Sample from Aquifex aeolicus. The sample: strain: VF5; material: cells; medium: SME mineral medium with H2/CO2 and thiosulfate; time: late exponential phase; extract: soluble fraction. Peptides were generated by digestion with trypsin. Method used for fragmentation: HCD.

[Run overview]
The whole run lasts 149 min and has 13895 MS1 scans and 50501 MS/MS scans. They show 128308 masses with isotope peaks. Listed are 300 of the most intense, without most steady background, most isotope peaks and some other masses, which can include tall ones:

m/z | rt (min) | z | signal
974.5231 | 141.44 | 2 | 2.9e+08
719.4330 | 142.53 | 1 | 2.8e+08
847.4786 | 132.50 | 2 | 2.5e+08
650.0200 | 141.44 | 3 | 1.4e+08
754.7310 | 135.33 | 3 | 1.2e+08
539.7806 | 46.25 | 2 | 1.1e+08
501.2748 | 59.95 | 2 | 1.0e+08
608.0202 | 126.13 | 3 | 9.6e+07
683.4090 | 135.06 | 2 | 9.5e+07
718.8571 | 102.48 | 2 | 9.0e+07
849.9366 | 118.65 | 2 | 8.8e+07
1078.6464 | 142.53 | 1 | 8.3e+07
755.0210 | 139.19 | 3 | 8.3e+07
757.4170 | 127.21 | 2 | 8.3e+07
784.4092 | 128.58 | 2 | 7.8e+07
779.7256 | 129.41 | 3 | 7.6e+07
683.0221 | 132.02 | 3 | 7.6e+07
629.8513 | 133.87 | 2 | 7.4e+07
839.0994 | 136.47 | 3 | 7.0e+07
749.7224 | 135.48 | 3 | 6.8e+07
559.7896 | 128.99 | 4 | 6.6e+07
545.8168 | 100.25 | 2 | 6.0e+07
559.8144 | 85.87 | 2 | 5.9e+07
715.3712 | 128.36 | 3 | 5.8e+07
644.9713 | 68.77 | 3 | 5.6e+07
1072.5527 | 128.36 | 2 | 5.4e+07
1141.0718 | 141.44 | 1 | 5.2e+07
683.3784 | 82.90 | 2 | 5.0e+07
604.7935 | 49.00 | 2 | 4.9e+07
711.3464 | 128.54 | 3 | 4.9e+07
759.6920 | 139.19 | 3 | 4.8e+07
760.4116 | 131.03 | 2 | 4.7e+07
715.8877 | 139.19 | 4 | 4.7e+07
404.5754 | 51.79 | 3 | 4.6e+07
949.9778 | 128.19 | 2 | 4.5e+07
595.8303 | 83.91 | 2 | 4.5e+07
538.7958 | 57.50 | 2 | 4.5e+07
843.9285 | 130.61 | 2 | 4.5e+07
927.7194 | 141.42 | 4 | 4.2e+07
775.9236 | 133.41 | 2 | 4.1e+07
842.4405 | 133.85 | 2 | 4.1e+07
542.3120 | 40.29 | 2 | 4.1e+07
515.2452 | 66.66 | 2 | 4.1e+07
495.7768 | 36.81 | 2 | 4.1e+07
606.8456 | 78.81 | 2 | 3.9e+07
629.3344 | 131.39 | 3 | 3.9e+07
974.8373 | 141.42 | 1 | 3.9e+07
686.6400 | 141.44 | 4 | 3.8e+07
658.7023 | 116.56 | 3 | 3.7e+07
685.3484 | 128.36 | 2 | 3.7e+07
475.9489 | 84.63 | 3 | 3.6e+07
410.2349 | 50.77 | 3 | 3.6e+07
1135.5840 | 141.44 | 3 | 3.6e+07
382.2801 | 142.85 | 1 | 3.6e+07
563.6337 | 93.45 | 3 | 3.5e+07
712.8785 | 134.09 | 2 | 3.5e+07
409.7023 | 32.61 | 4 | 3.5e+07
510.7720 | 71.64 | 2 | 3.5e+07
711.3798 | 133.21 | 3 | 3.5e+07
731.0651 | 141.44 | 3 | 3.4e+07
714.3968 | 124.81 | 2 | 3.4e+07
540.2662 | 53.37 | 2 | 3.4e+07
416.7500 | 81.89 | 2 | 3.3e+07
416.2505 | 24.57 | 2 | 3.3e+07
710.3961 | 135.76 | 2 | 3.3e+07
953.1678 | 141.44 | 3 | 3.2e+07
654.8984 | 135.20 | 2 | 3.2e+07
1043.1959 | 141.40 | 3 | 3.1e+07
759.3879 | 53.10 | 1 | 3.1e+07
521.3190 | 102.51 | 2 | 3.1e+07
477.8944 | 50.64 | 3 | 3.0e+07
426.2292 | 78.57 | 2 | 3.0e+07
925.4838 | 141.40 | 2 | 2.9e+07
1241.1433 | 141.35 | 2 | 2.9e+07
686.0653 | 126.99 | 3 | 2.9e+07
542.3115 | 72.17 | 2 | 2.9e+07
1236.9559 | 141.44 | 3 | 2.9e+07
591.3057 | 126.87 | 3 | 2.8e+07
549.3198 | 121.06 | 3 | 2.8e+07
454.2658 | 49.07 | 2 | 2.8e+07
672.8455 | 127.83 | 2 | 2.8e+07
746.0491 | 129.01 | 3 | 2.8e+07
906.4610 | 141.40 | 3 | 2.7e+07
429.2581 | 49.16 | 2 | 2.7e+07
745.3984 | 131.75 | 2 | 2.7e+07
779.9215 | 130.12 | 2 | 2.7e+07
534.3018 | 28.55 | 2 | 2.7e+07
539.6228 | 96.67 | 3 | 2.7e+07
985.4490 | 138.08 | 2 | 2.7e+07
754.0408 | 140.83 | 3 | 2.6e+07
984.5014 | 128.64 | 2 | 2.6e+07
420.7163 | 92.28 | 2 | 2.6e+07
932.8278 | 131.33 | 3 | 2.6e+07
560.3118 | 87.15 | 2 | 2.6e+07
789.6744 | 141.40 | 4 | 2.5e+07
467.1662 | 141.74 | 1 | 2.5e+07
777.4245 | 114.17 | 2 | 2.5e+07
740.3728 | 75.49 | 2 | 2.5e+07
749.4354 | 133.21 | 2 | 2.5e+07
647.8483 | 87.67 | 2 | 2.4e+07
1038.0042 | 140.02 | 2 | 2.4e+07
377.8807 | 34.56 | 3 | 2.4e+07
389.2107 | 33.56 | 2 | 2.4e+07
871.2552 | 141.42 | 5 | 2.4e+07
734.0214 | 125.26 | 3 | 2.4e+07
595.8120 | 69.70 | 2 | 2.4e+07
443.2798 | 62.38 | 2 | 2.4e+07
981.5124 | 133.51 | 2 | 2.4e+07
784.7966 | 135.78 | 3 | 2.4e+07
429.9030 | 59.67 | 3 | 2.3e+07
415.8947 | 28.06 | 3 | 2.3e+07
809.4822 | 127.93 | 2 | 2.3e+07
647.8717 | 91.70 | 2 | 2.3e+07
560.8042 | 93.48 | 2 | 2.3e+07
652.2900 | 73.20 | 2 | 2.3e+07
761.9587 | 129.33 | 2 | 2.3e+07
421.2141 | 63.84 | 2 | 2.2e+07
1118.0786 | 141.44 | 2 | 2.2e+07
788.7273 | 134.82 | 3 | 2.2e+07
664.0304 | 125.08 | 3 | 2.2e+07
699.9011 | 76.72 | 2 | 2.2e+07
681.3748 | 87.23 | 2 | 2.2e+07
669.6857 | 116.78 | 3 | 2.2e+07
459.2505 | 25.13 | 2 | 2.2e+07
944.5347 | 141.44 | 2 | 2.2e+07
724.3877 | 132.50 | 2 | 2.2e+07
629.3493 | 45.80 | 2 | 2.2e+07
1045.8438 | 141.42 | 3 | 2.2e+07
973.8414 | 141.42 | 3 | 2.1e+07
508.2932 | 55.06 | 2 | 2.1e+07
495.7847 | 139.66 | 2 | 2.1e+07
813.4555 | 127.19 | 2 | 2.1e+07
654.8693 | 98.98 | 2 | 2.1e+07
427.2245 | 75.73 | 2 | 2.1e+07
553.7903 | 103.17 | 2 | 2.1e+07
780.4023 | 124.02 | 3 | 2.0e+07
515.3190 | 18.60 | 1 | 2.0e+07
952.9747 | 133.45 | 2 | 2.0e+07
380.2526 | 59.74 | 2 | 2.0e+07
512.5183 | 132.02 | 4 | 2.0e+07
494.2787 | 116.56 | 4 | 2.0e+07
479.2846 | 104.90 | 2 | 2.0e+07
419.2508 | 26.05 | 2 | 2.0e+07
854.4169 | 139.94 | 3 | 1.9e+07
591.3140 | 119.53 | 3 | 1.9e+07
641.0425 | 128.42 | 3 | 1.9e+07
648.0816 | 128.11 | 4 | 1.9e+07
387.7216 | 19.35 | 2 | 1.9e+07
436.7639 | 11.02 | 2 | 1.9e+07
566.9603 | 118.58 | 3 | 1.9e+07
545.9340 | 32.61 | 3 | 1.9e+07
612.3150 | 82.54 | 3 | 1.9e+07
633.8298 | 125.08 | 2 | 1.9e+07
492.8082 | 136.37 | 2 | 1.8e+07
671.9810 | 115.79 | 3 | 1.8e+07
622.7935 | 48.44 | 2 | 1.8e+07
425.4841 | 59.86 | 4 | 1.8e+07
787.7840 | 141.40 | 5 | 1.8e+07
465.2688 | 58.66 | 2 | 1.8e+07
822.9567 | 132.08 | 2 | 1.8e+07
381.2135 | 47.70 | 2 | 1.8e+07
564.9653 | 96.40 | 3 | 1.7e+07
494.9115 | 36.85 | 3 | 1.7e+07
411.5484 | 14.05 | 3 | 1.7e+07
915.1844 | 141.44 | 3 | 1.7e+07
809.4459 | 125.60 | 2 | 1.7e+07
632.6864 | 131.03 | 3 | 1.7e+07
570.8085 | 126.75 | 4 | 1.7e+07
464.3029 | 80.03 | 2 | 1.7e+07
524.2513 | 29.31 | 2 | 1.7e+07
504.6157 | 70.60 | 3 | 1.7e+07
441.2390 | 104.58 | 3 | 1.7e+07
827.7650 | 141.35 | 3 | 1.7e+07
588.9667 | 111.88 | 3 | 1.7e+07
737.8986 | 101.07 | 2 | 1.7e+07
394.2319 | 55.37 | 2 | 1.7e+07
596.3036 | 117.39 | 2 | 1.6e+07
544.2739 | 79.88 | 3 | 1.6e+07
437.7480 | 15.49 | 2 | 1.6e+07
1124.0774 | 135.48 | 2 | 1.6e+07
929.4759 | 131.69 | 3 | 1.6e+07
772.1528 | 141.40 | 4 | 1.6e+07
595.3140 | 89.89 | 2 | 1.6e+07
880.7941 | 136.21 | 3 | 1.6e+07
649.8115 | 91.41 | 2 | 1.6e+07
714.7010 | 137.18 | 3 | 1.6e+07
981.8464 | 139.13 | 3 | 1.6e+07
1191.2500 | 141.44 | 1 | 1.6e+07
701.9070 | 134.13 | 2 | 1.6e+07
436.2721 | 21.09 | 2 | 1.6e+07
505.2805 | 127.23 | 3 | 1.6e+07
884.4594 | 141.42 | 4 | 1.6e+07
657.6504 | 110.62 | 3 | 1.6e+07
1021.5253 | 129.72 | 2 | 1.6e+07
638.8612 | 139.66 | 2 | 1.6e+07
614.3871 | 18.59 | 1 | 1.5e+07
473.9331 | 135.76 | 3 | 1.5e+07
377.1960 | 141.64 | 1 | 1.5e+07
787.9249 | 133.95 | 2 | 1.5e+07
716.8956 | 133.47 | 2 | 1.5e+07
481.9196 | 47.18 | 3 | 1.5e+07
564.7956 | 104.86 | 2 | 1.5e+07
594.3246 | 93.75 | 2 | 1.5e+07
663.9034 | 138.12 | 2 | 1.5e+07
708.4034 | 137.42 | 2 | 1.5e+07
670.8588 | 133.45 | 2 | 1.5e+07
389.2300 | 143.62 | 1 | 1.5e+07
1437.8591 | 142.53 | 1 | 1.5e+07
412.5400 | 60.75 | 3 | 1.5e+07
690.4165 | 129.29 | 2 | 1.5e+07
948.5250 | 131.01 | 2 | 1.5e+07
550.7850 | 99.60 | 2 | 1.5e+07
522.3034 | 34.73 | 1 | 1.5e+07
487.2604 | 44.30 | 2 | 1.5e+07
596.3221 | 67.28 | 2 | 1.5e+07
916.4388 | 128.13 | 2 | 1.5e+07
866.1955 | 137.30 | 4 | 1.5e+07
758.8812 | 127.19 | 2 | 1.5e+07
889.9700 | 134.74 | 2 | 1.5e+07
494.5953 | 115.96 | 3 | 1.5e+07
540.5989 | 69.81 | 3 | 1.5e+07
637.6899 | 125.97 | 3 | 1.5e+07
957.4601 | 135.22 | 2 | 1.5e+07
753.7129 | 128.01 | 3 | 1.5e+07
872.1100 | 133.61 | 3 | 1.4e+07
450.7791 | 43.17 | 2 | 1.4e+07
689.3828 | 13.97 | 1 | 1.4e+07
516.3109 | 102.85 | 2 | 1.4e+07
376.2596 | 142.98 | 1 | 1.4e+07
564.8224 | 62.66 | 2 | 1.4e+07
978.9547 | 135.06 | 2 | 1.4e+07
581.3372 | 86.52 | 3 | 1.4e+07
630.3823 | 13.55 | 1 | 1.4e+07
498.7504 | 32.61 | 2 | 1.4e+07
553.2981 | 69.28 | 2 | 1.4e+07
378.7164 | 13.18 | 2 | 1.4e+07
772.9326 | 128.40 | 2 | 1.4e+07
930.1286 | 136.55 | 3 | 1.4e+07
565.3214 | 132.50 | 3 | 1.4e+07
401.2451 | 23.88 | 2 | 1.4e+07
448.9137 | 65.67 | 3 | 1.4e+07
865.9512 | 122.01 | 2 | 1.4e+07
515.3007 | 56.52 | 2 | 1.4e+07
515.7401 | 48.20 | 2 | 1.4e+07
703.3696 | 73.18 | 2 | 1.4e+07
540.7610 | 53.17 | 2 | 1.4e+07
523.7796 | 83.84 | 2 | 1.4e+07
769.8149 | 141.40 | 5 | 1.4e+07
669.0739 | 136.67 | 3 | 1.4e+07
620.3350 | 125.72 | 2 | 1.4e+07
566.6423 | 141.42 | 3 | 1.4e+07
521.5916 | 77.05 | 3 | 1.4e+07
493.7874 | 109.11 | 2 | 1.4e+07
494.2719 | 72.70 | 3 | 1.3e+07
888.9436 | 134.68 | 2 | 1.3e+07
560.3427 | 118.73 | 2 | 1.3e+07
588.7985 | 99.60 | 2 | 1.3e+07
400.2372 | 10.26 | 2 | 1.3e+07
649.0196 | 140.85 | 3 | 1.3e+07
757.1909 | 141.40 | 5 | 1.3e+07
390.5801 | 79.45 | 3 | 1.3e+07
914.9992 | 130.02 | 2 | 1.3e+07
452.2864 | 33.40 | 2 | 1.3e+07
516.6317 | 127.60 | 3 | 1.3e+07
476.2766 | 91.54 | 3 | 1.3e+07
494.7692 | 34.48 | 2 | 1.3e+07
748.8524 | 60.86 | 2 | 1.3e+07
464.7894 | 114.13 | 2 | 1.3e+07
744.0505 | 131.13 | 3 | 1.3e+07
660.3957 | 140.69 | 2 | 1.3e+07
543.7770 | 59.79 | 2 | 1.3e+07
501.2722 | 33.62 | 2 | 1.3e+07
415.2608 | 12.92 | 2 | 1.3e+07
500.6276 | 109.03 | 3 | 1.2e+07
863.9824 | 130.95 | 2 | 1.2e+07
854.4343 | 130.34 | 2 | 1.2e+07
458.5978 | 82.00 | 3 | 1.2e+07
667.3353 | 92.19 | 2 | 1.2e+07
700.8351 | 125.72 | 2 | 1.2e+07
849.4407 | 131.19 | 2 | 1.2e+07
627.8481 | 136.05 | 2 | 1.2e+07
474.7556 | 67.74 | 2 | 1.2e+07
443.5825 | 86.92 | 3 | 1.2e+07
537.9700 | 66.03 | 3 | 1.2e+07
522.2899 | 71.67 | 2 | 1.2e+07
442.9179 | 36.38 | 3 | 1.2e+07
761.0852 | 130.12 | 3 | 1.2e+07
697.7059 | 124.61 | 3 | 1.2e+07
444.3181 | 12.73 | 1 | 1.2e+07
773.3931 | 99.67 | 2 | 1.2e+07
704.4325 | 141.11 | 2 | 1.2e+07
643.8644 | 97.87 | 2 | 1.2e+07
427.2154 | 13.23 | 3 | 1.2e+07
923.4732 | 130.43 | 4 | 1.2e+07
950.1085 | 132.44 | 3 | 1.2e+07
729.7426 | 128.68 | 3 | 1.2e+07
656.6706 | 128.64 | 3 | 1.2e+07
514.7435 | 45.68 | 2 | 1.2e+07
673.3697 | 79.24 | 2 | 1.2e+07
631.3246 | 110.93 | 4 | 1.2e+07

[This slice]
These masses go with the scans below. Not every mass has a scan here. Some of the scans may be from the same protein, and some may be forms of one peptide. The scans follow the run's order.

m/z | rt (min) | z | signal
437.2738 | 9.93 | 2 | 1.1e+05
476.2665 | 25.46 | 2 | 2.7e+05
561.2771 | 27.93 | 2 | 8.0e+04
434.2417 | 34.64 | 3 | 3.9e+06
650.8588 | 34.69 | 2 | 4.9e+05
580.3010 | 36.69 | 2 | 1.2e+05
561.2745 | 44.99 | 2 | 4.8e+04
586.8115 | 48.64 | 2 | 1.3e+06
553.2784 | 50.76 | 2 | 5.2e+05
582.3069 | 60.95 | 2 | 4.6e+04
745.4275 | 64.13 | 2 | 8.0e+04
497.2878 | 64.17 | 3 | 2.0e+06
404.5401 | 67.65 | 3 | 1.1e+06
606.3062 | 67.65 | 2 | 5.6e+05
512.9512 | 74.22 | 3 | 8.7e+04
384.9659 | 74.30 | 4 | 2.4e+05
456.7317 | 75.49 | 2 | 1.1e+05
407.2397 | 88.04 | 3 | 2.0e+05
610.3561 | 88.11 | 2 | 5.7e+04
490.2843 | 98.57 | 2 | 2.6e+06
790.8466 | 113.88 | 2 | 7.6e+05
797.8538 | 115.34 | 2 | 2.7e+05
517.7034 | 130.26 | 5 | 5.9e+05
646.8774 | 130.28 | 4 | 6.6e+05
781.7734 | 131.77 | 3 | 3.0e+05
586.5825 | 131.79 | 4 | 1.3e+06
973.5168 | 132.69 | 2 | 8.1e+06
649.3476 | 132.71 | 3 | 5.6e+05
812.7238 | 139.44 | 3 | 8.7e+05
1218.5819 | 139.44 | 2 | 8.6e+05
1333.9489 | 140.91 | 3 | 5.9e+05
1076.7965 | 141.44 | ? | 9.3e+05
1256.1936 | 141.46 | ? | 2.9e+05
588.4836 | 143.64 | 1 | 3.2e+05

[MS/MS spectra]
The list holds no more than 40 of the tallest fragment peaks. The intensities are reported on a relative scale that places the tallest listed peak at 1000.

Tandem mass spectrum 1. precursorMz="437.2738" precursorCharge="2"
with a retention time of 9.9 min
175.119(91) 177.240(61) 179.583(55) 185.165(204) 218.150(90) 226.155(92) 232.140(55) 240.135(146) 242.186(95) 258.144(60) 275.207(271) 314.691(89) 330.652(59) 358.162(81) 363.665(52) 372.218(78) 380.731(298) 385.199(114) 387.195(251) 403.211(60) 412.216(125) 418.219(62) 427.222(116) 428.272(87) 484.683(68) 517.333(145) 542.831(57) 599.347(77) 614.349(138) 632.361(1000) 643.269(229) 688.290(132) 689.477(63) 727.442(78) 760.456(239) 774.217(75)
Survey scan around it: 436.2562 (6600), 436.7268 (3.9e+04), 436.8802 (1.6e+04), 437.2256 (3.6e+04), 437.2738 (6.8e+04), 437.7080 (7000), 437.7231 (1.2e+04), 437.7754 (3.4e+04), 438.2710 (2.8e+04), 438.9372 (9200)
Annotated peaks: 275.207 y2; 517.333 y4; 632.361 y5; 760.456 y6; 380.731 y6(2+); 242.186 b2; 614.349 y5-H2O; 372.218 y6-NH3(2+); 428.272 precursor-H2O(2+); 240.135 internal EK-H2O; 258.144 internal EK; 358.162 internal DLE
Peptide: LKDLEKK, 0.90; alternatively IKDLEKK, 0.10
These differ only by I and L, which have the same mass.
Source protein: Thioredoxin reductase (trxB, O66790)

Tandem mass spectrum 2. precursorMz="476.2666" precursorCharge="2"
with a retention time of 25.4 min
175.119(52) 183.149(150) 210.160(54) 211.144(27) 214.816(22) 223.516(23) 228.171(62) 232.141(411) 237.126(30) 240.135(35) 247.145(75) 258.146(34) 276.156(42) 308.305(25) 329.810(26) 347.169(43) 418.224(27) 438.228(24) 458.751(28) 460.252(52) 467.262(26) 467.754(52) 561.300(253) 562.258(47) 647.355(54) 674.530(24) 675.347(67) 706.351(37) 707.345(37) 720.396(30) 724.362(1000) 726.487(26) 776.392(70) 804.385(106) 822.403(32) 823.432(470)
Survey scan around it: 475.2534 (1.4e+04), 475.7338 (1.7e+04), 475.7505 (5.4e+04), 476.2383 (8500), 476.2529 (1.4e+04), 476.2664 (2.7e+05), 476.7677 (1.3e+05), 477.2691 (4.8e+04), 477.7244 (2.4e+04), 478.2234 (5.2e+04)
Annotated peaks: 175.119 y1; 232.141 y2; 347.169 y3; 460.252 y4; 561.300 y5; 724.362 y6; 823.432 y7; 228.171 b2; 720.396 b6; 706.351 y6-H2O; 210.160 b2-H2O; 211.144 b2-NH3; 467.262 precursor-H2O(2+); 467.754 precursor-NH3(2+)
Peptide: KVYTIDGR, 0.99
Source protein: Thioredoxin reductase (trxB, O66790)

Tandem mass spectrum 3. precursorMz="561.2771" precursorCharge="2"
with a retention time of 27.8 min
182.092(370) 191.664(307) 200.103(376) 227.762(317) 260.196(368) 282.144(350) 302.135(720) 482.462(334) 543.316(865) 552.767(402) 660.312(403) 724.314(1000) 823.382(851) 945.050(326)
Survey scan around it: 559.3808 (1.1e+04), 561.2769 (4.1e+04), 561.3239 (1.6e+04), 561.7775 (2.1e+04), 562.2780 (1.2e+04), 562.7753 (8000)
Annotated peaks: 724.314 y7; 823.382 y8; 200.103 b2; 660.312 y7-CH4SO; 182.092 b2-H2O; 282.144 b3-NH3; 552.767 precursor-NH3(2+)
Peptide: QAVVAAAM[Oxidation]GC[Carbamidomethyl]K, 0.90
Source protein: Thioredoxin reductase (trxB, O66790)

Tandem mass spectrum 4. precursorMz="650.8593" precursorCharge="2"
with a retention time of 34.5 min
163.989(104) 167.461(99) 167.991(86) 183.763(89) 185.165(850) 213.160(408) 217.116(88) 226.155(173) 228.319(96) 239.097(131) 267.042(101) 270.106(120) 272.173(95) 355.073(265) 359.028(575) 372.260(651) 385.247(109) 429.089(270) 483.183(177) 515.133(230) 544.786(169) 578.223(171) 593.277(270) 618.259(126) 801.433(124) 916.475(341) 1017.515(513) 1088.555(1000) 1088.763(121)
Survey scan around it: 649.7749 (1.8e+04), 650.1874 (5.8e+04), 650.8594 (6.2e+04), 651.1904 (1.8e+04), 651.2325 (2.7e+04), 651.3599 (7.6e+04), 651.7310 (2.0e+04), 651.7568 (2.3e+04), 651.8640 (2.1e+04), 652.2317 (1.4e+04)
Annotated peaks: 372.260 y3; 801.433 y7; 916.475 y8; 1017.515 y9; 1088.555 y10; 544.786 y10(2+); 213.160 b2; 385.247 b4; 185.165 a2; 226.155 internal PK
Peptide: VIATDLNSDPKK, 0.90
Source protein: Thioredoxin reductase (trxB, O66790)

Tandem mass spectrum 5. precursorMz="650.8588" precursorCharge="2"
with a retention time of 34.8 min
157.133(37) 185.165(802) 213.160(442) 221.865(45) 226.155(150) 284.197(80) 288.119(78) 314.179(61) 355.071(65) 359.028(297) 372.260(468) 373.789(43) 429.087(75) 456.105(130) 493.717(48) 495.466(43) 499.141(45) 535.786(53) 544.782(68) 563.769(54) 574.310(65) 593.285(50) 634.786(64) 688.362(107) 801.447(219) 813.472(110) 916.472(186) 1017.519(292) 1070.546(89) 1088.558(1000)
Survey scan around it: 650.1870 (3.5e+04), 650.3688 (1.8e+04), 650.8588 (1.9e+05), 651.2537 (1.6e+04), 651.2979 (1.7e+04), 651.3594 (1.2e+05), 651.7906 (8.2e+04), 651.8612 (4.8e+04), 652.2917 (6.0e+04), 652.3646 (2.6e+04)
Same precursor as scan 4 and at about the same time. Shared peaks include scan 4's b2, y3, y7, y8, y9, y10 and y10(2+).
Annotated peaks: 372.260 y3; 688.362 y6; 801.447 y7; 916.472 y8; 1017.519 y9; 1088.558 y10; 544.782 y10(2+); 213.160 b2; 284.197 b3; 1070.546 y10-H2O; 185.165 a2; 226.155 internal PK; 288.119 internal ATD
Peptide: VIATDLNSDPKK, 0.99
Source protein: Thioredoxin reductase (trxB, O66790)

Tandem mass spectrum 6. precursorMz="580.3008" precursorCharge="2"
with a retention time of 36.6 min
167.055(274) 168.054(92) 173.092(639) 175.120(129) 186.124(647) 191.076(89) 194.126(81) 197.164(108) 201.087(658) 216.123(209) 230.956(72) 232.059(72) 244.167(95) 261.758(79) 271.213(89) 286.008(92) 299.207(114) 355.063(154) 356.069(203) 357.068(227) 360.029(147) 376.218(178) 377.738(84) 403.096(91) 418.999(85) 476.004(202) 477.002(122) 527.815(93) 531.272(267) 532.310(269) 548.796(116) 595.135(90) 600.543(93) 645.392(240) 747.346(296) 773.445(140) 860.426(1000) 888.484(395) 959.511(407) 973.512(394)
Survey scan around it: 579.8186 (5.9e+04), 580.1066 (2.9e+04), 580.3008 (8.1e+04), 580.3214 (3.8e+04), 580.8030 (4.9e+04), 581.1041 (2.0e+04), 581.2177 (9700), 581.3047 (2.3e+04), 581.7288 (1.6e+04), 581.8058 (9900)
Annotated peaks: 376.218 y3; 532.310 y5; 645.392 y6; 773.445 y8; 888.484 y9; 959.511 y10; 201.087 b2; 173.092 a2
Peptide: AEADGALGVTQK, 0.99
Source protein: Thioredoxin reductase (trxB, O66790)

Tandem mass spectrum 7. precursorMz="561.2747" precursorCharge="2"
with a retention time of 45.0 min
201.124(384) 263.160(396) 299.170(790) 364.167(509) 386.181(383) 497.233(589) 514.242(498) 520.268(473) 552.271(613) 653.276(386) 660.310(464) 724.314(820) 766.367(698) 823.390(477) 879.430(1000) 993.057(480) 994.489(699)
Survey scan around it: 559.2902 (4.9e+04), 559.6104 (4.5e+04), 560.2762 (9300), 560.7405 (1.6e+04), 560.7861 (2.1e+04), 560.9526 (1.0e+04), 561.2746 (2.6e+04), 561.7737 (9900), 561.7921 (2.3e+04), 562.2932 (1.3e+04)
Annotated peaks: 364.167 y3; 653.276 y6; 724.314 y7; 823.390 y8; 299.170 b3; 552.271 precursor-H2O(2+)
Peptide: QAVVAAAM[Oxidation]GC[Carbamidomethyl]K, 0.90
Source protein: Thioredoxin reductase (trxB, O66790)

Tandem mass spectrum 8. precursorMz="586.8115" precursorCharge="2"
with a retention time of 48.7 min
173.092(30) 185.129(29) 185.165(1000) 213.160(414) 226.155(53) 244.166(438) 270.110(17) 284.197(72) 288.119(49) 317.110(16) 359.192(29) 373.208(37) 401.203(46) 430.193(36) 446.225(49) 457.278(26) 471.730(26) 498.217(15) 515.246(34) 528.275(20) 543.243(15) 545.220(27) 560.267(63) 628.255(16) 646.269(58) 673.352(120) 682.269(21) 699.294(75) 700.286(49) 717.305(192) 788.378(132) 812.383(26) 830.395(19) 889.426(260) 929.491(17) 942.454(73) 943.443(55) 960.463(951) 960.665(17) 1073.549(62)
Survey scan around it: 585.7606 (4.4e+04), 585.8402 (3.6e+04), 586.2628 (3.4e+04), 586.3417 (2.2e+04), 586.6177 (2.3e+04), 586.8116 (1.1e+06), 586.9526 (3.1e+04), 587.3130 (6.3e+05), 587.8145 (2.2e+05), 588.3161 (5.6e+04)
Relative to scan 5, this peptide measures about 128.09 Da lighter. Shared peaks include scan 5's b2 and b3. Shifted by that mass: scan 5's y3 to 244.166 (y2 here), y6 to 560.267 (y5 here), y7 to 673.352 (y6 here), y8 to 788.378 (y7 here), y9 to 889.426 (y8 here).
Annotated peaks: 244.166 y2; 359.192 y3; 446.225 y4; 560.267 y5; 673.352 y6; 788.378 y7; 889.426 y8; 960.463 y9; 1073.549 y10; 213.160 b2; 284.197 b3; 226.155 y2-H2O; 543.243 y5-NH3; 942.454 y9-H2O; 943.443 y9-NH3; 471.730 y9-H2O(2+); 528.275 y10-H2O(2+); 185.165 a2; 173.092 internal AT; 185.129 internal IA; 270.110 internal ATD-H2O; 288.119 internal ATD; 317.110 internal NSD; 401.203 internal IATD; 430.193 internal DLNS
Peptide: VIATDLNSDPK, 0.99
Source protein: Thioredoxin reductase (trxB, O66790)

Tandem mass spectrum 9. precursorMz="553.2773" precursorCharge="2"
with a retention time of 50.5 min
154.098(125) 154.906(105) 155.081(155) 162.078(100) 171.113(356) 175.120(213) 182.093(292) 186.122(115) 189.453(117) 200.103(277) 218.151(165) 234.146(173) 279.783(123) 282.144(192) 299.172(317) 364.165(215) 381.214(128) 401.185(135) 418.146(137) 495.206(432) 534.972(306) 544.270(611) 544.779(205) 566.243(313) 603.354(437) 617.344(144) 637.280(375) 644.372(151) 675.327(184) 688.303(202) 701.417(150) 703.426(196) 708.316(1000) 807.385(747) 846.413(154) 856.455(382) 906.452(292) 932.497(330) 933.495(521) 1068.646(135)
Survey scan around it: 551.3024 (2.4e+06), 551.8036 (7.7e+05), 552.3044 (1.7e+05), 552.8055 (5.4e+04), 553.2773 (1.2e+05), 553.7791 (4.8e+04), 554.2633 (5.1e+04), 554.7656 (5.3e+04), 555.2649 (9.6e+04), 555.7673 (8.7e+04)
Compared with scan 7, the neutral mass is about 15.99 Da lighter. Shared peaks include scan 7's b3 and y3. Shifted by that mass: scan 7's y6 to 637.280, y7 to 708.316, y8 to 807.385.
Annotated peaks: 364.165 y3; 495.206 y4; 566.243 y5; 637.280 y6; 708.316 y7; 807.385 y8; 906.452 y9; 200.103 b2; 299.172 b3; 182.093 b2-H2O; 282.144 b3-NH3; 381.214 b4-NH3; 544.270 precursor-H2O(2+); 171.113 internal AV
Peptide: QAVVAAAMGC[Carbamidomethyl]K, 0.99
Source protein: Thioredoxin reductase (trxB, O66790)

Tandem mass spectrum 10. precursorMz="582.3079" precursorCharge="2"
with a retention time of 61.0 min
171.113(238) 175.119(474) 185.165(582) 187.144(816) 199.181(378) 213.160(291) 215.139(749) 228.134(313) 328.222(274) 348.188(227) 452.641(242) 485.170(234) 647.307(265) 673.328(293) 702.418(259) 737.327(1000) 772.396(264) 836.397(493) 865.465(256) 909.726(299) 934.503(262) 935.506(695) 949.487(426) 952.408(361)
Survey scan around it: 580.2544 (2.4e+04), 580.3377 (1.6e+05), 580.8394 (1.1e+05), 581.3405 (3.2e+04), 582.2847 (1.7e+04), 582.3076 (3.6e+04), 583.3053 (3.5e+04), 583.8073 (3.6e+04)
Annotated peaks: 175.119 y1; 737.327 y7; 836.397 y8; 949.487 y9; 215.139 b2; 328.222 b3; 673.328 y7-CH4SO; 772.396 y8-CH4SO; 187.144 a2; 171.113 internal VA; 185.165 internal IV-CO; 213.160 internal IV
Peptide: TIIVASGAM[Oxidation]ER, 0.90
Source protein: Thioredoxin reductase (trxB, O66790)

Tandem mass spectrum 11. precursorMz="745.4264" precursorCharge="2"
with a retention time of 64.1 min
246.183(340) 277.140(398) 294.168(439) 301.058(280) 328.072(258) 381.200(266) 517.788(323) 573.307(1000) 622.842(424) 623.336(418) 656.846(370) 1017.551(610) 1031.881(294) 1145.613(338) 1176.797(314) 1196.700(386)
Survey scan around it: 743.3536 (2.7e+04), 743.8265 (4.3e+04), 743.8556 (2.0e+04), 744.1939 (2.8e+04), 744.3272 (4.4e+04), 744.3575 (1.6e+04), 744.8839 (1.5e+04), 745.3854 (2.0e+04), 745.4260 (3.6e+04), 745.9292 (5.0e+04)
Annotated peaks: 246.183 y2; 1196.700 y11; 294.168 b2; 1017.551 b9; 1145.613 b10; 573.307 b10(2+); 622.842 b11(2+); 277.140 b2-NH3
Peptide: HRPIEIVGDQVVK, 0.90
Source protein: Thioredoxin reductase (trxB, O66790)

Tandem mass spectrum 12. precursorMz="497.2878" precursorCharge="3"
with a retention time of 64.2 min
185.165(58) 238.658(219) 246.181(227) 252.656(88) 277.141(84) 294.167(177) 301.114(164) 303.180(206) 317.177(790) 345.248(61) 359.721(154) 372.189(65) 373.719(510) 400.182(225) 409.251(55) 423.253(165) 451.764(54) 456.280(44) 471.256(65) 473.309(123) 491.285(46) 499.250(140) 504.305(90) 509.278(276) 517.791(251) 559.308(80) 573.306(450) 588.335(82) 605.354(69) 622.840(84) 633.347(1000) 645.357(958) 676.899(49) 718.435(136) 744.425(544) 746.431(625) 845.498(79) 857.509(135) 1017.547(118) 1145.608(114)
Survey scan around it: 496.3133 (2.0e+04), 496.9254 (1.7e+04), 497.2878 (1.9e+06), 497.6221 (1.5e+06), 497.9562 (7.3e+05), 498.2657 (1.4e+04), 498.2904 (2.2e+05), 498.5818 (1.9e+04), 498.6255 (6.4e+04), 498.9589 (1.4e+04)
The same neutral mass as scan 11, in a different charge state and at about the same time. Recurring here: scan 11's b2, b9, b10, b10(2+), b11(2+) and y2.
Annotated peaks: 246.181 y2; 345.248 y3; 473.309 y4; 588.335 y5; 645.357 y6; 744.425 y7; 857.509 y8; 676.899 y12(2+); 294.167 b2; 504.305 b4; 252.656 b4(2+); 633.347 b5; 317.177 b5(2+); 746.431 b6; 373.719 b6(2+); 845.498 b7; 423.253 b7(2+); 451.764 b8(2+); 1017.547 b9; 509.278 b9(2+); 1145.608 b10; 573.306 b10(2+); 622.840 b11(2+); 456.280 y4-NH3; 277.141 b2-NH3; 605.354 a5; 718.435 a6; 491.285 precursor-H2O(3+); 301.114 internal GDQ; 400.182 internal VGDQ
Peptide: HRPIEIVGDQVVK, 0.99
Source protein: Thioredoxin reductase (trxB, O66790)

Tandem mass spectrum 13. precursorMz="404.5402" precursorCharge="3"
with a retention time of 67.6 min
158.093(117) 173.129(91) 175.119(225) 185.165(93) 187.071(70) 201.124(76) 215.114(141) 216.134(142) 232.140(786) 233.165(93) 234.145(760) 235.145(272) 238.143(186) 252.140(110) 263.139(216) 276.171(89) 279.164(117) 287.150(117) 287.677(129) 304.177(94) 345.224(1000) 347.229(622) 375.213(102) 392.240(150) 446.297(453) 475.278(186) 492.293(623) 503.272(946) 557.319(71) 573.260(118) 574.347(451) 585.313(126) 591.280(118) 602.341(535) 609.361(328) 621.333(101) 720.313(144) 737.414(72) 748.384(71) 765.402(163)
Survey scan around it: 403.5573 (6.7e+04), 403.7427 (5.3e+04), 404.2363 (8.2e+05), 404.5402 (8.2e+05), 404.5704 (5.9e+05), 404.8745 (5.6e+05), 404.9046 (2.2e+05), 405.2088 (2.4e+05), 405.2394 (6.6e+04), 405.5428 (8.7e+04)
Annotated peaks: 175.119 y1; 232.140 y2; 345.224 y3; 492.293 y4; 621.333 y5; 276.171 b2; 591.280 b5; 720.313 b6; 158.093 y1-NH3; 215.114 y2-NH3
Peptide: FKGEEEFLGR, 0.99
Source protein: Thioredoxin reductase (trxB, O66790)
Another precursor seems to contribute: FRAQVYVLSK (3+, m/z 404.24): 234.145 y2; 304.177 b2; 347.229 y3; 375.213 b3; 446.297 y4; 503.272 b4; 602.341 b5; 609.361 y5; 765.402 b6

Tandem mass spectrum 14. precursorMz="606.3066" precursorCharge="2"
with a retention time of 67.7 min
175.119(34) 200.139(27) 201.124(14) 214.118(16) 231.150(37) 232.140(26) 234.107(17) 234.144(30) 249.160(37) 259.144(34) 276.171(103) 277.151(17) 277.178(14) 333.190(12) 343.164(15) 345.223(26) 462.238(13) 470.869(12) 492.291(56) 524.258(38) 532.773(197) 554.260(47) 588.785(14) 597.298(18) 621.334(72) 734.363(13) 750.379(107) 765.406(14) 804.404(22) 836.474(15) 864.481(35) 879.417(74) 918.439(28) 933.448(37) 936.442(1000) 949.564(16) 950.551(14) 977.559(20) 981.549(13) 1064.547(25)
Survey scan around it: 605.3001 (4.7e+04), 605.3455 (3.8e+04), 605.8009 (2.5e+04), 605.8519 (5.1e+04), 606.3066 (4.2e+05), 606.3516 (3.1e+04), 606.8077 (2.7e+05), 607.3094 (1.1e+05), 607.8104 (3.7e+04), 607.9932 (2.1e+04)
The same neutral mass as scan 13, in a different charge state and at about the same time. The peaks in common include that scan's b2, y1, y2, y3, y4 and y5.
Annotated peaks: 175.119 y1; 232.140 y2; 345.223 y3; 492.291 y4; 621.334 y5; 750.379 y6; 879.417 y7; 936.442 y8; 1064.547 y9; 532.773 y9(2+); 276.171 b2; 333.190 b3; 462.238 b4; 918.439 y8-H2O; 524.258 y9-NH3(2+); 259.144 b2-NH3; 597.298 precursor-H2O(2+)
Peptide: FKGEEEFLGR, 0.99
Source protein: Thioredoxin reductase (trxB, O66790)

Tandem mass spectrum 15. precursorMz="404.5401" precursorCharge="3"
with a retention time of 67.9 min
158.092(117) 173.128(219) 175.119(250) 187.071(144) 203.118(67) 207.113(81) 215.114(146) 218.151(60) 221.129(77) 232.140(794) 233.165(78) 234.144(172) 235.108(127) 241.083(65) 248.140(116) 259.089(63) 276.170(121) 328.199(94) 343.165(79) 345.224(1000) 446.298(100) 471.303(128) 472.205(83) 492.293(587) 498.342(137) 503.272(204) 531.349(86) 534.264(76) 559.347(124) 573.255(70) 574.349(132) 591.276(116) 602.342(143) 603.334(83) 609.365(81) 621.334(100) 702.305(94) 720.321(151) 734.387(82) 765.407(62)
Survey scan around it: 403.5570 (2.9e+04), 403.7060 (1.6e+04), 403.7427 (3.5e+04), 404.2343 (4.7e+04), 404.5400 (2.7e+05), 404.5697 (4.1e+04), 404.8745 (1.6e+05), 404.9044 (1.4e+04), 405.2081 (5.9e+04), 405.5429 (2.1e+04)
The same neutral mass as scan 14, at another charge and at about the same time. Recurring here: scan 14's b2, y1, y2, y3, y4 and y5.
Annotated peaks: 175.119 y1; 232.140 y2; 345.224 y3; 492.293 y4; 621.334 y5; 276.170 b2; 591.276 b5; 720.321 b6; 158.092 y1-NH3; 215.114 y2-NH3; 328.199 y3-NH3; 702.305 b6-H2O; 187.071 internal GE
Peptide: FKGEEEFLGR, 0.99
Source protein: Thioredoxin reductase (trxB, O66790)
Another precursor seems to contribute: FRAQVYVLSK (3+, m/z 404.24): 234.144 y2; 446.298 y4; 503.272 b4; 602.342 b5; 609.365 y5; 765.407 b6

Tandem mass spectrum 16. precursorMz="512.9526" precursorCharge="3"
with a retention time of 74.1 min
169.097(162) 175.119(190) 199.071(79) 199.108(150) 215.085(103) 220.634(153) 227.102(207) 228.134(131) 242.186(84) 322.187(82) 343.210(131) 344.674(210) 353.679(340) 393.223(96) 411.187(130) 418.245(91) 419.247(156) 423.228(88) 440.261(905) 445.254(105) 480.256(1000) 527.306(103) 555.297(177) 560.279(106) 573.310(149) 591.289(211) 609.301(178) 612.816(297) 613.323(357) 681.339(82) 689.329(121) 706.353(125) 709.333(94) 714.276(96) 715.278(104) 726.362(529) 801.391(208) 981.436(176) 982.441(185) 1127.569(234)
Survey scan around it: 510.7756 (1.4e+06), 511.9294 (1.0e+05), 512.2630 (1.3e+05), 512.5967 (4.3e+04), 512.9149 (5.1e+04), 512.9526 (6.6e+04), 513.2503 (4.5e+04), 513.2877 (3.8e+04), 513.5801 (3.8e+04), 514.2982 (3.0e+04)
Annotated peaks: 423.228 y3; 560.279 y4; 689.329 y5; 1127.569 y9; 612.816 y10(2+); 242.186 b2
Peptide: IKAPPEVIEHFEK, 0.90
Source protein: Thioredoxin reductase (trxB, O66790)

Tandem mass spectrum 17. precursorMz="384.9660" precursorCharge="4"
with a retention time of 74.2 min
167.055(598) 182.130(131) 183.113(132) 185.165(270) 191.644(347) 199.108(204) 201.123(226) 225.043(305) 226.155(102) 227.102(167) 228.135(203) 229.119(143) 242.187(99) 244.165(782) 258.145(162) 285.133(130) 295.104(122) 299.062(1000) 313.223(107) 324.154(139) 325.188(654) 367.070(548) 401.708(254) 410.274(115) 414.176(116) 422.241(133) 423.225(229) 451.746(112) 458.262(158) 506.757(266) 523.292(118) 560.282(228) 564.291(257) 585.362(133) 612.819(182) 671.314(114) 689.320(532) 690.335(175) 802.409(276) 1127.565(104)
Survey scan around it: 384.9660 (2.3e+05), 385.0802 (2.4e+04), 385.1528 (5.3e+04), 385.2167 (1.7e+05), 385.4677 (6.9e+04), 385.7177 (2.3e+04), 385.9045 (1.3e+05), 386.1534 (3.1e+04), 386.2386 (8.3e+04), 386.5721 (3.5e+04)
Same neutral mass as scan 16, at another charge and at about the same time. The peaks in common include that scan's b2, y3, y4, y5, y9 and y10(2+).
Annotated peaks: 423.225 y3; 560.282 y4; 689.320 y5; 802.409 y6; 401.708 y6(2+); 1127.565 y9; 564.291 y9(2+); 612.819 y10(2+); 242.187 b2; 313.223 b3; 410.274 b4; 258.145 y2-H2O; 671.314 y5-H2O; 506.757 y8-H2O(2+); 324.154 internal PPE; 414.176 internal EHF
Peptide: IKAPPEVIEHFEK, 0.99
Source protein: Thioredoxin reductase (trxB, O66790)

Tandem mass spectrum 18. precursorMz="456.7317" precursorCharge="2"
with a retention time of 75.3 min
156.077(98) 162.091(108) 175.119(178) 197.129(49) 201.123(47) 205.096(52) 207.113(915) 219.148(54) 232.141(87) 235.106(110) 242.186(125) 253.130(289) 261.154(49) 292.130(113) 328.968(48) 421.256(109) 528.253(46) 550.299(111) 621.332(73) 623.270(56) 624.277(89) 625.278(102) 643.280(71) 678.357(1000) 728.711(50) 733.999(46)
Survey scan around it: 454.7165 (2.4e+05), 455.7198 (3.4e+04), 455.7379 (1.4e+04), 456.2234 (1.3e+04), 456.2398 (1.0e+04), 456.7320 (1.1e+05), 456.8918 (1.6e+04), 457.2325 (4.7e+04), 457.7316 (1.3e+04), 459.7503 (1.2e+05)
Annotated peaks: 175.119 y1; 421.256 y3; 550.299 y4; 621.332 y5; 678.357 y6; 235.106 b2; 292.130 b3; 207.113 a2; 205.096 internal FG
Peptide: SFGAEFVR, 0.99
Source protein: Thioredoxin reductase (trxB, O66790)

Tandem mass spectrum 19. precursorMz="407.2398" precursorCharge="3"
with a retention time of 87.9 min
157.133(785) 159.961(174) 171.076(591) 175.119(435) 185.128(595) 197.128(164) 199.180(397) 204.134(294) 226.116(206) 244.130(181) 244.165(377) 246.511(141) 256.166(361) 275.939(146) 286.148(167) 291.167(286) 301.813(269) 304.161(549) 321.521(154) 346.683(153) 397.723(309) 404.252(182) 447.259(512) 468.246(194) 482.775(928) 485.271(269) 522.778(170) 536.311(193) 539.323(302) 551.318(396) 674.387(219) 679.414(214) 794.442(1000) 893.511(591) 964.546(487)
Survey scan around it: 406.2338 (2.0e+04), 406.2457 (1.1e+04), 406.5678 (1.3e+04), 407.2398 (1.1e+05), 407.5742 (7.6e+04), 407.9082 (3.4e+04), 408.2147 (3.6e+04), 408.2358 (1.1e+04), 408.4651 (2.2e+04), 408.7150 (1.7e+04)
Annotated peaks: 204.134 y2; 291.167 y3; 404.252 y4; 551.318 y5; 679.414 y6; 794.442 y7; 397.723 y7(2+); 893.511 y8; 447.259 y8(2+); 964.546 y9; 482.775 y9(2+); 539.323 y10(2+); 256.166 b3; 157.133 internal AL-CO; 185.128 internal AL; 244.130 internal DK
Peptide: AALAVDKFLSGK, 0.99
Source protein: Thioredoxin reductase (trxB, O66790)

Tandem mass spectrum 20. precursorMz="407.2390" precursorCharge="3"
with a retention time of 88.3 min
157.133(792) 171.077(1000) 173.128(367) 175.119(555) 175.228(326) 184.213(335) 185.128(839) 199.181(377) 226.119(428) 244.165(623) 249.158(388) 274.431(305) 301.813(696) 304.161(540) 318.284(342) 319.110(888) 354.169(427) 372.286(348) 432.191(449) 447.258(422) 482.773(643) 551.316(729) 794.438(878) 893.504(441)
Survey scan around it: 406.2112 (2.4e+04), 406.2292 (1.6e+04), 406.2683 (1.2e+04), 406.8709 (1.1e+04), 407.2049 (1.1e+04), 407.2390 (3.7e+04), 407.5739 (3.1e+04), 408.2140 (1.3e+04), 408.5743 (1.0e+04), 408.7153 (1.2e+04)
The same precursor as scan 19 and at about the same time. Recurring here: scan 19's y5, y7, y8, y8(2+) and y9(2+).
Annotated peaks: 551.316 y5; 794.438 y7; 893.504 y8; 447.258 y8(2+); 482.773 y9(2+)
Peptide: AALAVDKFLSGK, 0.90
Source protein: Thioredoxin reductase (trxB, O66790)

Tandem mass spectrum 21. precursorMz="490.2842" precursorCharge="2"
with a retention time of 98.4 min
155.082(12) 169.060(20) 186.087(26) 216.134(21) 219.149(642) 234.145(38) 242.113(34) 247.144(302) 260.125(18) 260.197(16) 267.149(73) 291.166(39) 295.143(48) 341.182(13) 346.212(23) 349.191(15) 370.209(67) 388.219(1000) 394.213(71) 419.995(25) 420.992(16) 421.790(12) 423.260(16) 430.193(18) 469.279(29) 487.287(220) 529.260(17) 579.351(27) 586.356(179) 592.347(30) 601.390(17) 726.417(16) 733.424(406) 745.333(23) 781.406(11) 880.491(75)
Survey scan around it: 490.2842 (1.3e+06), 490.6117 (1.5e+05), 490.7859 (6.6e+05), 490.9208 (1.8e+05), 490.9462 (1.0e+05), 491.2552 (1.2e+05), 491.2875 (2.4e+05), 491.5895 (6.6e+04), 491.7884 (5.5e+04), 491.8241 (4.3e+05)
Annotated peaks: 234.145 y2; 291.166 y3; 388.219 y4; 487.287 y5; 586.356 y6; 733.424 y7; 880.491 y8; 247.144 b2; 394.213 b3; 592.347 b5; 216.134 y2-H2O; 370.209 y4-H2O; 469.279 y5-H2O; 219.149 a2; 155.082 internal PG; 242.113 internal PGS; 267.149 internal FF-CO; 295.143 internal FF; 341.182 internal VPGS; 346.212 internal FVV
Peptide: VFFVVPGSK, 0.99
Source protein: Thioredoxin reductase (trxB, O66790)

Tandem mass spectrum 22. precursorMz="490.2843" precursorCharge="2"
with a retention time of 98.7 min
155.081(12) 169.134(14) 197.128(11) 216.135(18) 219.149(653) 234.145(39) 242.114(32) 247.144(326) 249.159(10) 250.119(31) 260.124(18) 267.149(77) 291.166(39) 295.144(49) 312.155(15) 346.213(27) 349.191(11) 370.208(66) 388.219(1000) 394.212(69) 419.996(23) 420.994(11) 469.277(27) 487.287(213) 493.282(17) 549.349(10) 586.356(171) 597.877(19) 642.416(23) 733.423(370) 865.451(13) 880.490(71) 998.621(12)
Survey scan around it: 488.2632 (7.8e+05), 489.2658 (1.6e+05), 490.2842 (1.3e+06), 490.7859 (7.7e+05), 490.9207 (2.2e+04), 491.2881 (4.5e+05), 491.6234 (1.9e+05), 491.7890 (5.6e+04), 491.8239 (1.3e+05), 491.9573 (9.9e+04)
Same precursor as scan 21 and at about the same time. The peaks in common include that scan's b3, y2, y3, y4, y5, y6, y7 and y8.
Annotated peaks: 234.145 y2; 291.166 y3; 388.219 y4; 487.287 y5; 586.356 y6; 733.423 y7; 880.490 y8; 247.144 b2; 394.212 b3; 493.282 b4; 216.135 y2-H2O; 370.208 y4-H2O; 469.277 y5-H2O; 219.149 a2; 155.081 internal PG; 169.134 internal VP-CO; 197.128 internal VP; 242.114 internal PGS; 267.149 internal FF-CO; 295.144 internal FF; 346.213 internal FVV
Peptide: VFFVVPGSK, 0.99
Source protein: Thioredoxin reductase (trxB, O66790)

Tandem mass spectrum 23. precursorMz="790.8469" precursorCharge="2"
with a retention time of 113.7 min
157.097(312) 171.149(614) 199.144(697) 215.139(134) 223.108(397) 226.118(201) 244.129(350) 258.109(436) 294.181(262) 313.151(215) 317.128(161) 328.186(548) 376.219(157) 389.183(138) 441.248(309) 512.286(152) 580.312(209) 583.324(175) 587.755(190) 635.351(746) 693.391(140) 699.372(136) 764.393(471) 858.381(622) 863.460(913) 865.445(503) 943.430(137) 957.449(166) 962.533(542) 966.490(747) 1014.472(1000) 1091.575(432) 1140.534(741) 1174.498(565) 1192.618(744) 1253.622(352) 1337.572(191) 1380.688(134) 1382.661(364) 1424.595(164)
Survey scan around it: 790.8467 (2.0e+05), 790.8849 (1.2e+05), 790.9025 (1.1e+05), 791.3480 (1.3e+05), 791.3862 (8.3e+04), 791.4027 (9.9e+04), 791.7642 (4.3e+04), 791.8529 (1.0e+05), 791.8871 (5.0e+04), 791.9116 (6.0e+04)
Annotated peaks: 294.181 y2; 441.248 y3; 512.286 y4; 583.324 y5; 858.381 y7; 957.449 y8; 1014.472 y9; 1174.498 y10; 587.755 y10(2+); 1337.572 y11; 1424.595 y12; 157.097 b2; 244.129 b3; 226.118 b3-H2O; 389.183 b4-H2O; 317.128 internal C[Carbamidomethyl]GV
Peptide: GVSYC[Carbamidomethyl]GVC[Carbamidomethyl]DAAFFK, 0.99
Source protein: Thioredoxin reductase (trxB, O66790)
Another precursor seems to contribute: AEGMTEVVEPYLSR (2+, m/z 790.88): 258.109 b3; 635.351 y5; 764.393 y6; 863.460 y7; 962.533 y8; 1091.575 y9; 1192.618 y10; 1380.688 y12

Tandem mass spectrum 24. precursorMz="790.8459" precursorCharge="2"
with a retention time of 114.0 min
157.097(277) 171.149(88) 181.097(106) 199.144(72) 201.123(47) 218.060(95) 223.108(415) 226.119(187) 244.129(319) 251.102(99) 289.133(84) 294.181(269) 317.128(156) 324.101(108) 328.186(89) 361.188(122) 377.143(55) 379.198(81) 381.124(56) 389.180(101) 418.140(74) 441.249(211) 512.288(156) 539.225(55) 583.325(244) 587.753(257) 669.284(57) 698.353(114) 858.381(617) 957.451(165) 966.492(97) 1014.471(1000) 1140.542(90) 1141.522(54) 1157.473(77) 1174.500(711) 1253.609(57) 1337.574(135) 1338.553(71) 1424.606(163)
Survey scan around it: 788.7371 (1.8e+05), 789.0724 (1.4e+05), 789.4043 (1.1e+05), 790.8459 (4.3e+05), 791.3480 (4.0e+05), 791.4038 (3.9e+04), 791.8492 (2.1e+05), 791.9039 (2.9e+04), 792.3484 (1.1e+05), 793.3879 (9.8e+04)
Same precursor as scan 23 and at about the same time. Shared peaks include that scan's y5, y7, y8, y9, y10, y10(2+), y11 and y12.
Annotated peaks: 294.181 y2; 441.249 y3; 512.288 y4; 583.325 y5; 698.353 y6; 858.381 y7; 957.451 y8; 1014.471 y9; 1174.500 y10; 587.753 y10(2+); 1337.574 y11; 669.284 y11(2+); 1424.606 y12; 157.097 b2; 244.129 b3; 1157.473 y10-NH3; 226.119 b3-H2O; 389.180 b4-H2O; 218.060 internal C[Carbamidomethyl]G; 223.108 internal SY-CO; 251.102 internal SY; 317.128 internal C[Carbamidomethyl]GV; 324.101 internal YC[Carbamidomethyl]; 381.124 internal YC[Carbamidomethyl]G; 418.140 internal C[Carbamidomethyl]DAA
Peptide: GVSYC[Carbamidomethyl]GVC[Carbamidomethyl]DAAFFK, 0.99
Source protein: Thioredoxin reductase (trxB, O66790)

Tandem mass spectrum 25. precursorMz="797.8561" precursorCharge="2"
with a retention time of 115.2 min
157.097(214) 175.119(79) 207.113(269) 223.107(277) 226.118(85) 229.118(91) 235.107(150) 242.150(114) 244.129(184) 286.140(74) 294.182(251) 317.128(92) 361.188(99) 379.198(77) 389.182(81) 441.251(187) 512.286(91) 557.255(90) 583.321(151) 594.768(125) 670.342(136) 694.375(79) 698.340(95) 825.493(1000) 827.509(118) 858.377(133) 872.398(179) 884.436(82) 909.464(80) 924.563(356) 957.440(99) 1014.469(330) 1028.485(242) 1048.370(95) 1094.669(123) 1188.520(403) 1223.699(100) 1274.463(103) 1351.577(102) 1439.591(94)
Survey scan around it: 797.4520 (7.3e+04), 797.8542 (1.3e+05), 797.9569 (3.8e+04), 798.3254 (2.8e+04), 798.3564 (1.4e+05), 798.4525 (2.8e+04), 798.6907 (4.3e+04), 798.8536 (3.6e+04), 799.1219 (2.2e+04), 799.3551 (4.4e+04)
Annotated peaks: no assignments
Peptide: unknown

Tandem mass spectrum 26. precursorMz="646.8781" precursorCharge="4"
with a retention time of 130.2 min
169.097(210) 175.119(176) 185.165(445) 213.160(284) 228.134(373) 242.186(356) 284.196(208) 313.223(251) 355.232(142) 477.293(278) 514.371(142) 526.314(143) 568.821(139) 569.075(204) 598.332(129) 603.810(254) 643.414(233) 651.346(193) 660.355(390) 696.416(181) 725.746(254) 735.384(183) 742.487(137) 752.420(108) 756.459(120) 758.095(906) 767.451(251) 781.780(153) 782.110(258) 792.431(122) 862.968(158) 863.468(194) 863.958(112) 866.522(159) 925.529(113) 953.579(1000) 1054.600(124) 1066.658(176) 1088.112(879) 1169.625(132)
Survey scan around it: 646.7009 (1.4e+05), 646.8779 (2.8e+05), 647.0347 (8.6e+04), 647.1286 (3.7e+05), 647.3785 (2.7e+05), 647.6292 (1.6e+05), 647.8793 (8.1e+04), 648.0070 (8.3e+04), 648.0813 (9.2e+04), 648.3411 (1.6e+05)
Compared with scan 17, this peptide measures about 1047.65 Da heavier. Recurring here: that scan's b2 and b3. Moved by the same mass, divided by the ion's charge: that scan's y6(2+) to 925.529 (y15(2+) here), y9(2+) to 1088.112 (y18(2+) here).
Annotated peaks: 175.119 y1; 514.371 y4; 643.414 y5; 742.487 y6; 953.579 y8; 477.293 y8(2+); 1066.658 y9; 925.529 y15(2+); 1088.112 y18(2+); 725.746 y18(3+); 758.095 y19(3+); 568.821 y19(4+); 781.780 y20(3+); 242.186 b2; 313.223 b3; 169.097 internal AP; 569.075 y19(4+) M+1; 782.110 y20(3+) M+1
Peptide: IKAPPEVIEHFEKLPNVEILLR, 0.90
Source protein: Thioredoxin reductase (trxB, O66790)
Another precursor seems to contribute: VIAALSGGVDSTVAAVLTHR (3+, m/z 646.37): 213.160 b2; 284.196 b3; 355.232 b4; 526.314 y4; 696.416 y6; 767.451 y7; 866.522 y8; 1054.600 y10; 1169.625 y11

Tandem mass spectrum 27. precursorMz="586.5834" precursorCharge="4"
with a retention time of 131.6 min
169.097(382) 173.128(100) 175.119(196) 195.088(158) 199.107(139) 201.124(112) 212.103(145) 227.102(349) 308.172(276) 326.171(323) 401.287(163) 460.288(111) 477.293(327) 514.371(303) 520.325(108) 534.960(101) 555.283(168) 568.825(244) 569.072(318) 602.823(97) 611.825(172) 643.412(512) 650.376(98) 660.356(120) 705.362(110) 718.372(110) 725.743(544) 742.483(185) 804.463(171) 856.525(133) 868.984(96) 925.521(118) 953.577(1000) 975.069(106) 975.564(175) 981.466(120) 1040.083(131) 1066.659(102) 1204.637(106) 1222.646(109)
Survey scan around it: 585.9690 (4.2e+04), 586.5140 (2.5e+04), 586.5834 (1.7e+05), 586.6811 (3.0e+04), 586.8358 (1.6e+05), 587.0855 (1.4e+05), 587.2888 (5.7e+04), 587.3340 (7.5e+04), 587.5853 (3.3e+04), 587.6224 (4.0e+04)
Against scan 26, the neutral mass is about 241.18 Da lighter. Recurring here: scan 26's y5, y6, y8, y8(2+), y9, y15(2+), y18(3+) and y19(4+).
Annotated peaks: 175.119 y1; 401.287 y3; 514.371 y4; 643.412 y5; 742.483 y6; 856.525 y7; 953.577 y8; 477.293 y8(2+); 1066.659 y9; 804.463 y13(2+); 868.984 y14(2+); 925.521 y15(2+); 975.069 y16(2+); 650.376 y16(3+); 725.743 y18(3+); 568.825 y19(4+); 169.097 b2; 718.372 b7-H2O; 199.107 internal PE-CO; 212.103 internal PN; 227.102 internal PE; 326.171 internal PEV; 569.072 y19(4+) M+1; 975.564 y16(2+) M+1
Peptide: APPEVIEHFEKLPNVEILLR, 0.99
Source protein: Thioredoxin reductase (trxB, O66790)

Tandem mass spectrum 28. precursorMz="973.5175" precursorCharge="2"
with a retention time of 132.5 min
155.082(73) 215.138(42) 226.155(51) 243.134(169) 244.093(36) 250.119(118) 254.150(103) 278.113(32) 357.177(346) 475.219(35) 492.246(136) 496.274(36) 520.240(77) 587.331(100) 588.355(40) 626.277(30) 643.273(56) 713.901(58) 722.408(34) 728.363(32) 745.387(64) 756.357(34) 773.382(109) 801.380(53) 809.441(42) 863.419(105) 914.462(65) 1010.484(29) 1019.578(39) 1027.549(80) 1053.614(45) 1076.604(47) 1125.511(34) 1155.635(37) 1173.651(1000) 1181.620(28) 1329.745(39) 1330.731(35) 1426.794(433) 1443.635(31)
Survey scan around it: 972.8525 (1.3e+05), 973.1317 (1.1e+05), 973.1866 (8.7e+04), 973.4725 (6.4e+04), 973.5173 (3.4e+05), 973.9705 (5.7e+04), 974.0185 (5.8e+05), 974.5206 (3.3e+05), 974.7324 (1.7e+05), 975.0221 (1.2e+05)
Annotated peaks: 722.408 y6; 809.441 y7; 1019.578 y9; 1076.604 y10; 1173.651 y11; 587.331 y11(2+); 1329.745 y13; 1426.794 y14; 713.901 y14(2+); 243.134 b2; 357.177 b3; 520.240 b4; 773.382 b7; 1155.635 y11-H2O; 756.357 b7-NH3; 215.138 a2; 492.246 a4; 745.387 a7; 155.082 internal PG; 244.093 internal EN; 250.119 internal NY-CO; 254.150 internal PGV; 278.113 internal NY
Peptide: IENYPGVPGPLSGYELLK, 0.98
Source protein: Thioredoxin reductase (trxB, O66790)

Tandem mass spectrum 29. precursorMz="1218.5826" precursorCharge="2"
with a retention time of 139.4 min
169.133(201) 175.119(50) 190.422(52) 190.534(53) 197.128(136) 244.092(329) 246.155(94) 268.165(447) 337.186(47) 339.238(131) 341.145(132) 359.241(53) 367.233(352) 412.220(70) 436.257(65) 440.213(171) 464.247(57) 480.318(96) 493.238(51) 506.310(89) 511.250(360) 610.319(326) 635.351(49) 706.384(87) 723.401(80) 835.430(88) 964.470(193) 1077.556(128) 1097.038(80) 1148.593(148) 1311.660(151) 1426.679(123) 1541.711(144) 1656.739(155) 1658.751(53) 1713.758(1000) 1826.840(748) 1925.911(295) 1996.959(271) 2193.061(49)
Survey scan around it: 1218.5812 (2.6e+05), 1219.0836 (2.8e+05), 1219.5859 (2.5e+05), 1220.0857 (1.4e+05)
Annotated peaks: 175.119 y1; 246.155 y2; 359.241 y3; 506.310 y4; 635.351 y5; 706.384 y6; 835.430 y7; 964.470 y8; 1077.556 y9; 1148.593 y10; 1311.660 y11; 1426.679 y12; 1541.711 y13; 1656.739 y14; 1713.758 y15; 1826.840 y16; 1925.911 y17; 1996.959 y18; 2193.061 y20; 1097.038 y20(2+); 244.092 b2; 341.145 b3; 440.213 b4; 511.250 b5; 610.319 b6; 723.401 b7; 493.238 b5-H2O; 412.220 a4; 169.133 internal PV-CO; 197.128 internal PV; 268.165 internal PVA; 367.233 internal PVAV; 480.318 internal PVAVI
Peptide: DQPVAVIGDDDYAIEEAEFIAR, 0.99
Source protein: Thioredoxin reductase (trxB, O66790)

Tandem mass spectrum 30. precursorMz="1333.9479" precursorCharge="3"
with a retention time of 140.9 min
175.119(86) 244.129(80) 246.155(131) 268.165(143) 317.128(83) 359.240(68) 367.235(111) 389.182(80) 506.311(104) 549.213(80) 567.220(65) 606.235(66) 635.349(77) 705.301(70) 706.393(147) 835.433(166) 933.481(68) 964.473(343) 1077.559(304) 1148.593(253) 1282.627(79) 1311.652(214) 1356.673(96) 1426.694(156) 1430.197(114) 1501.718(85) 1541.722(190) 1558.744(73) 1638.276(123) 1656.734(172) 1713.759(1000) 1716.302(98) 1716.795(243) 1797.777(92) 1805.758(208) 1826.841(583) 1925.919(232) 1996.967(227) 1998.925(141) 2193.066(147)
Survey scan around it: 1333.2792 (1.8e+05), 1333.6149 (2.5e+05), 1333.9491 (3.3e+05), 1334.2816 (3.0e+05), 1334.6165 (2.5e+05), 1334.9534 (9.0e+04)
Annotated peaks: 175.119 y1; 246.155 y2; 359.240 y3; 506.311 y4; 635.349 y5; 706.393 y6; 835.433 y7; 964.473 y8; 1077.559 y9; 1148.593 y10; 1311.652 y11; 1426.694 y12; 1541.722 y13; 1656.734 y14; 1713.759 y15; 1826.841 y16; 1925.919 y17; 1996.967 y18; 2193.066 y20; 1282.627 y23(2+); 1638.276 y29(2+); 1716.302 y31(2+); 244.129 b3; 567.220 b5; 1805.758 b16; 389.182 b4-H2O; 549.213 b5-H2O; 606.235 b6-H2O; 705.301 b7-H2O; 268.165 internal PVA; 317.128 internal C[Carbamidomethyl]GV; 367.235 internal PVAV; 1716.795 y31(2+) M+1
Peptide: GVSYC[Carbamidomethyl]GVC[Carbamidomethyl]DAAFFKDQPVAVIGDDDYAIEEAEFIAR isolated at M+2, 0.99
Source protein: Thioredoxin reductase (trxB, O66790)

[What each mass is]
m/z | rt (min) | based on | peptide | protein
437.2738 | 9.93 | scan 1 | LKDLEKK | trxB
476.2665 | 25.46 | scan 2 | KVYTIDGR | trxB
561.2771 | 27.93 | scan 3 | QAVVAAAM[Oxidation]GC[Carbamidomethyl]K | trxB
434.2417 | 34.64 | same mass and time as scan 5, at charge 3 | VIATDLNSDPKK | trxB
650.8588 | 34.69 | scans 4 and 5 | VIATDLNSDPKK | trxB
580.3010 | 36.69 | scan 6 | AEADGALGVTQK | trxB
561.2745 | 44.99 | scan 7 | QAVVAAAM[Oxidation]GC[Carbamidomethyl]K | trxB
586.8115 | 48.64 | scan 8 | VIATDLNSDPK | trxB
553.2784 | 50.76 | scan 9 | QAVVAAAMGC[Carbamidomethyl]K | trxB
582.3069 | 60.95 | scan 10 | TIIVASGAM[Oxidation]ER | trxB
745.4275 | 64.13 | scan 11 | HRPIEIVGDQVVK | trxB
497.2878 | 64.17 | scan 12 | HRPIEIVGDQVVK | trxB
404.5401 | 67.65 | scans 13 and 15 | FKGEEEFLGR | trxB
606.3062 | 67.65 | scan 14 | FKGEEEFLGR | trxB
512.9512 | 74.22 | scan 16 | IKAPPEVIEHFEK | trxB
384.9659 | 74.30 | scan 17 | IKAPPEVIEHFEK | trxB
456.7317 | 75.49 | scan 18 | SFGAEFVR | trxB
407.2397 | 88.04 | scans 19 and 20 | AALAVDKFLSGK | trxB
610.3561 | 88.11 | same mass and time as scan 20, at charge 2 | AALAVDKFLSGK | trxB
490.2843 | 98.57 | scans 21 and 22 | VFFVVPGSK | trxB
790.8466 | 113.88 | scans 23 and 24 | GVSYC[Carbamidomethyl]GVC[Carbamidomethyl]DAAFFK | trxB
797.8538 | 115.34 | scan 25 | unknown | -
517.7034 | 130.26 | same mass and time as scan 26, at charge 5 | IKAPPEVIEHFEKLPNVEILLR | trxB
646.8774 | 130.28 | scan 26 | IKAPPEVIEHFEKLPNVEILLR | trxB
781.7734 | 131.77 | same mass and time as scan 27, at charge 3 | APPEVIEHFEKLPNVEILLR | trxB
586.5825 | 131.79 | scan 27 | APPEVIEHFEKLPNVEILLR | trxB
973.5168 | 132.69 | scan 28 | IENYPGVPGPLSGYELLK | trxB
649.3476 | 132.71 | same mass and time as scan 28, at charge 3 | IENYPGVPGPLSGYELLK | trxB
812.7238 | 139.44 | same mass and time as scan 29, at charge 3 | DQPVAVIGDDDYAIEEAEFIAR | trxB
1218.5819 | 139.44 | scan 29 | DQPVAVIGDDDYAIEEAEFIAR | trxB
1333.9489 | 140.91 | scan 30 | GVSYC[Carbamidomethyl]GVC[Carbamidomethyl]DAAFFKDQPVAVIGDDDYAIEEAEFIAR isolated at M+2 | trxB
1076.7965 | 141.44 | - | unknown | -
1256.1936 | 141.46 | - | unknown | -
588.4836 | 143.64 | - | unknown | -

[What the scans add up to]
- Scans 1, 2, 3, 4, 5, 6, 7, 8, 9, 10, 11, 12, 13, 14, 15, 16, 17, 18, 19, 20, 21, 22, 23, 24, 26, 27, 28, 29 and 30: 19 peptides of Thioredoxin reductase (trxB, O66790). These scans cover residues 44-73, 81-88, 91-109, 115-125, 129-174, 179-222, 226-232 and 294-316 of its 323 residues.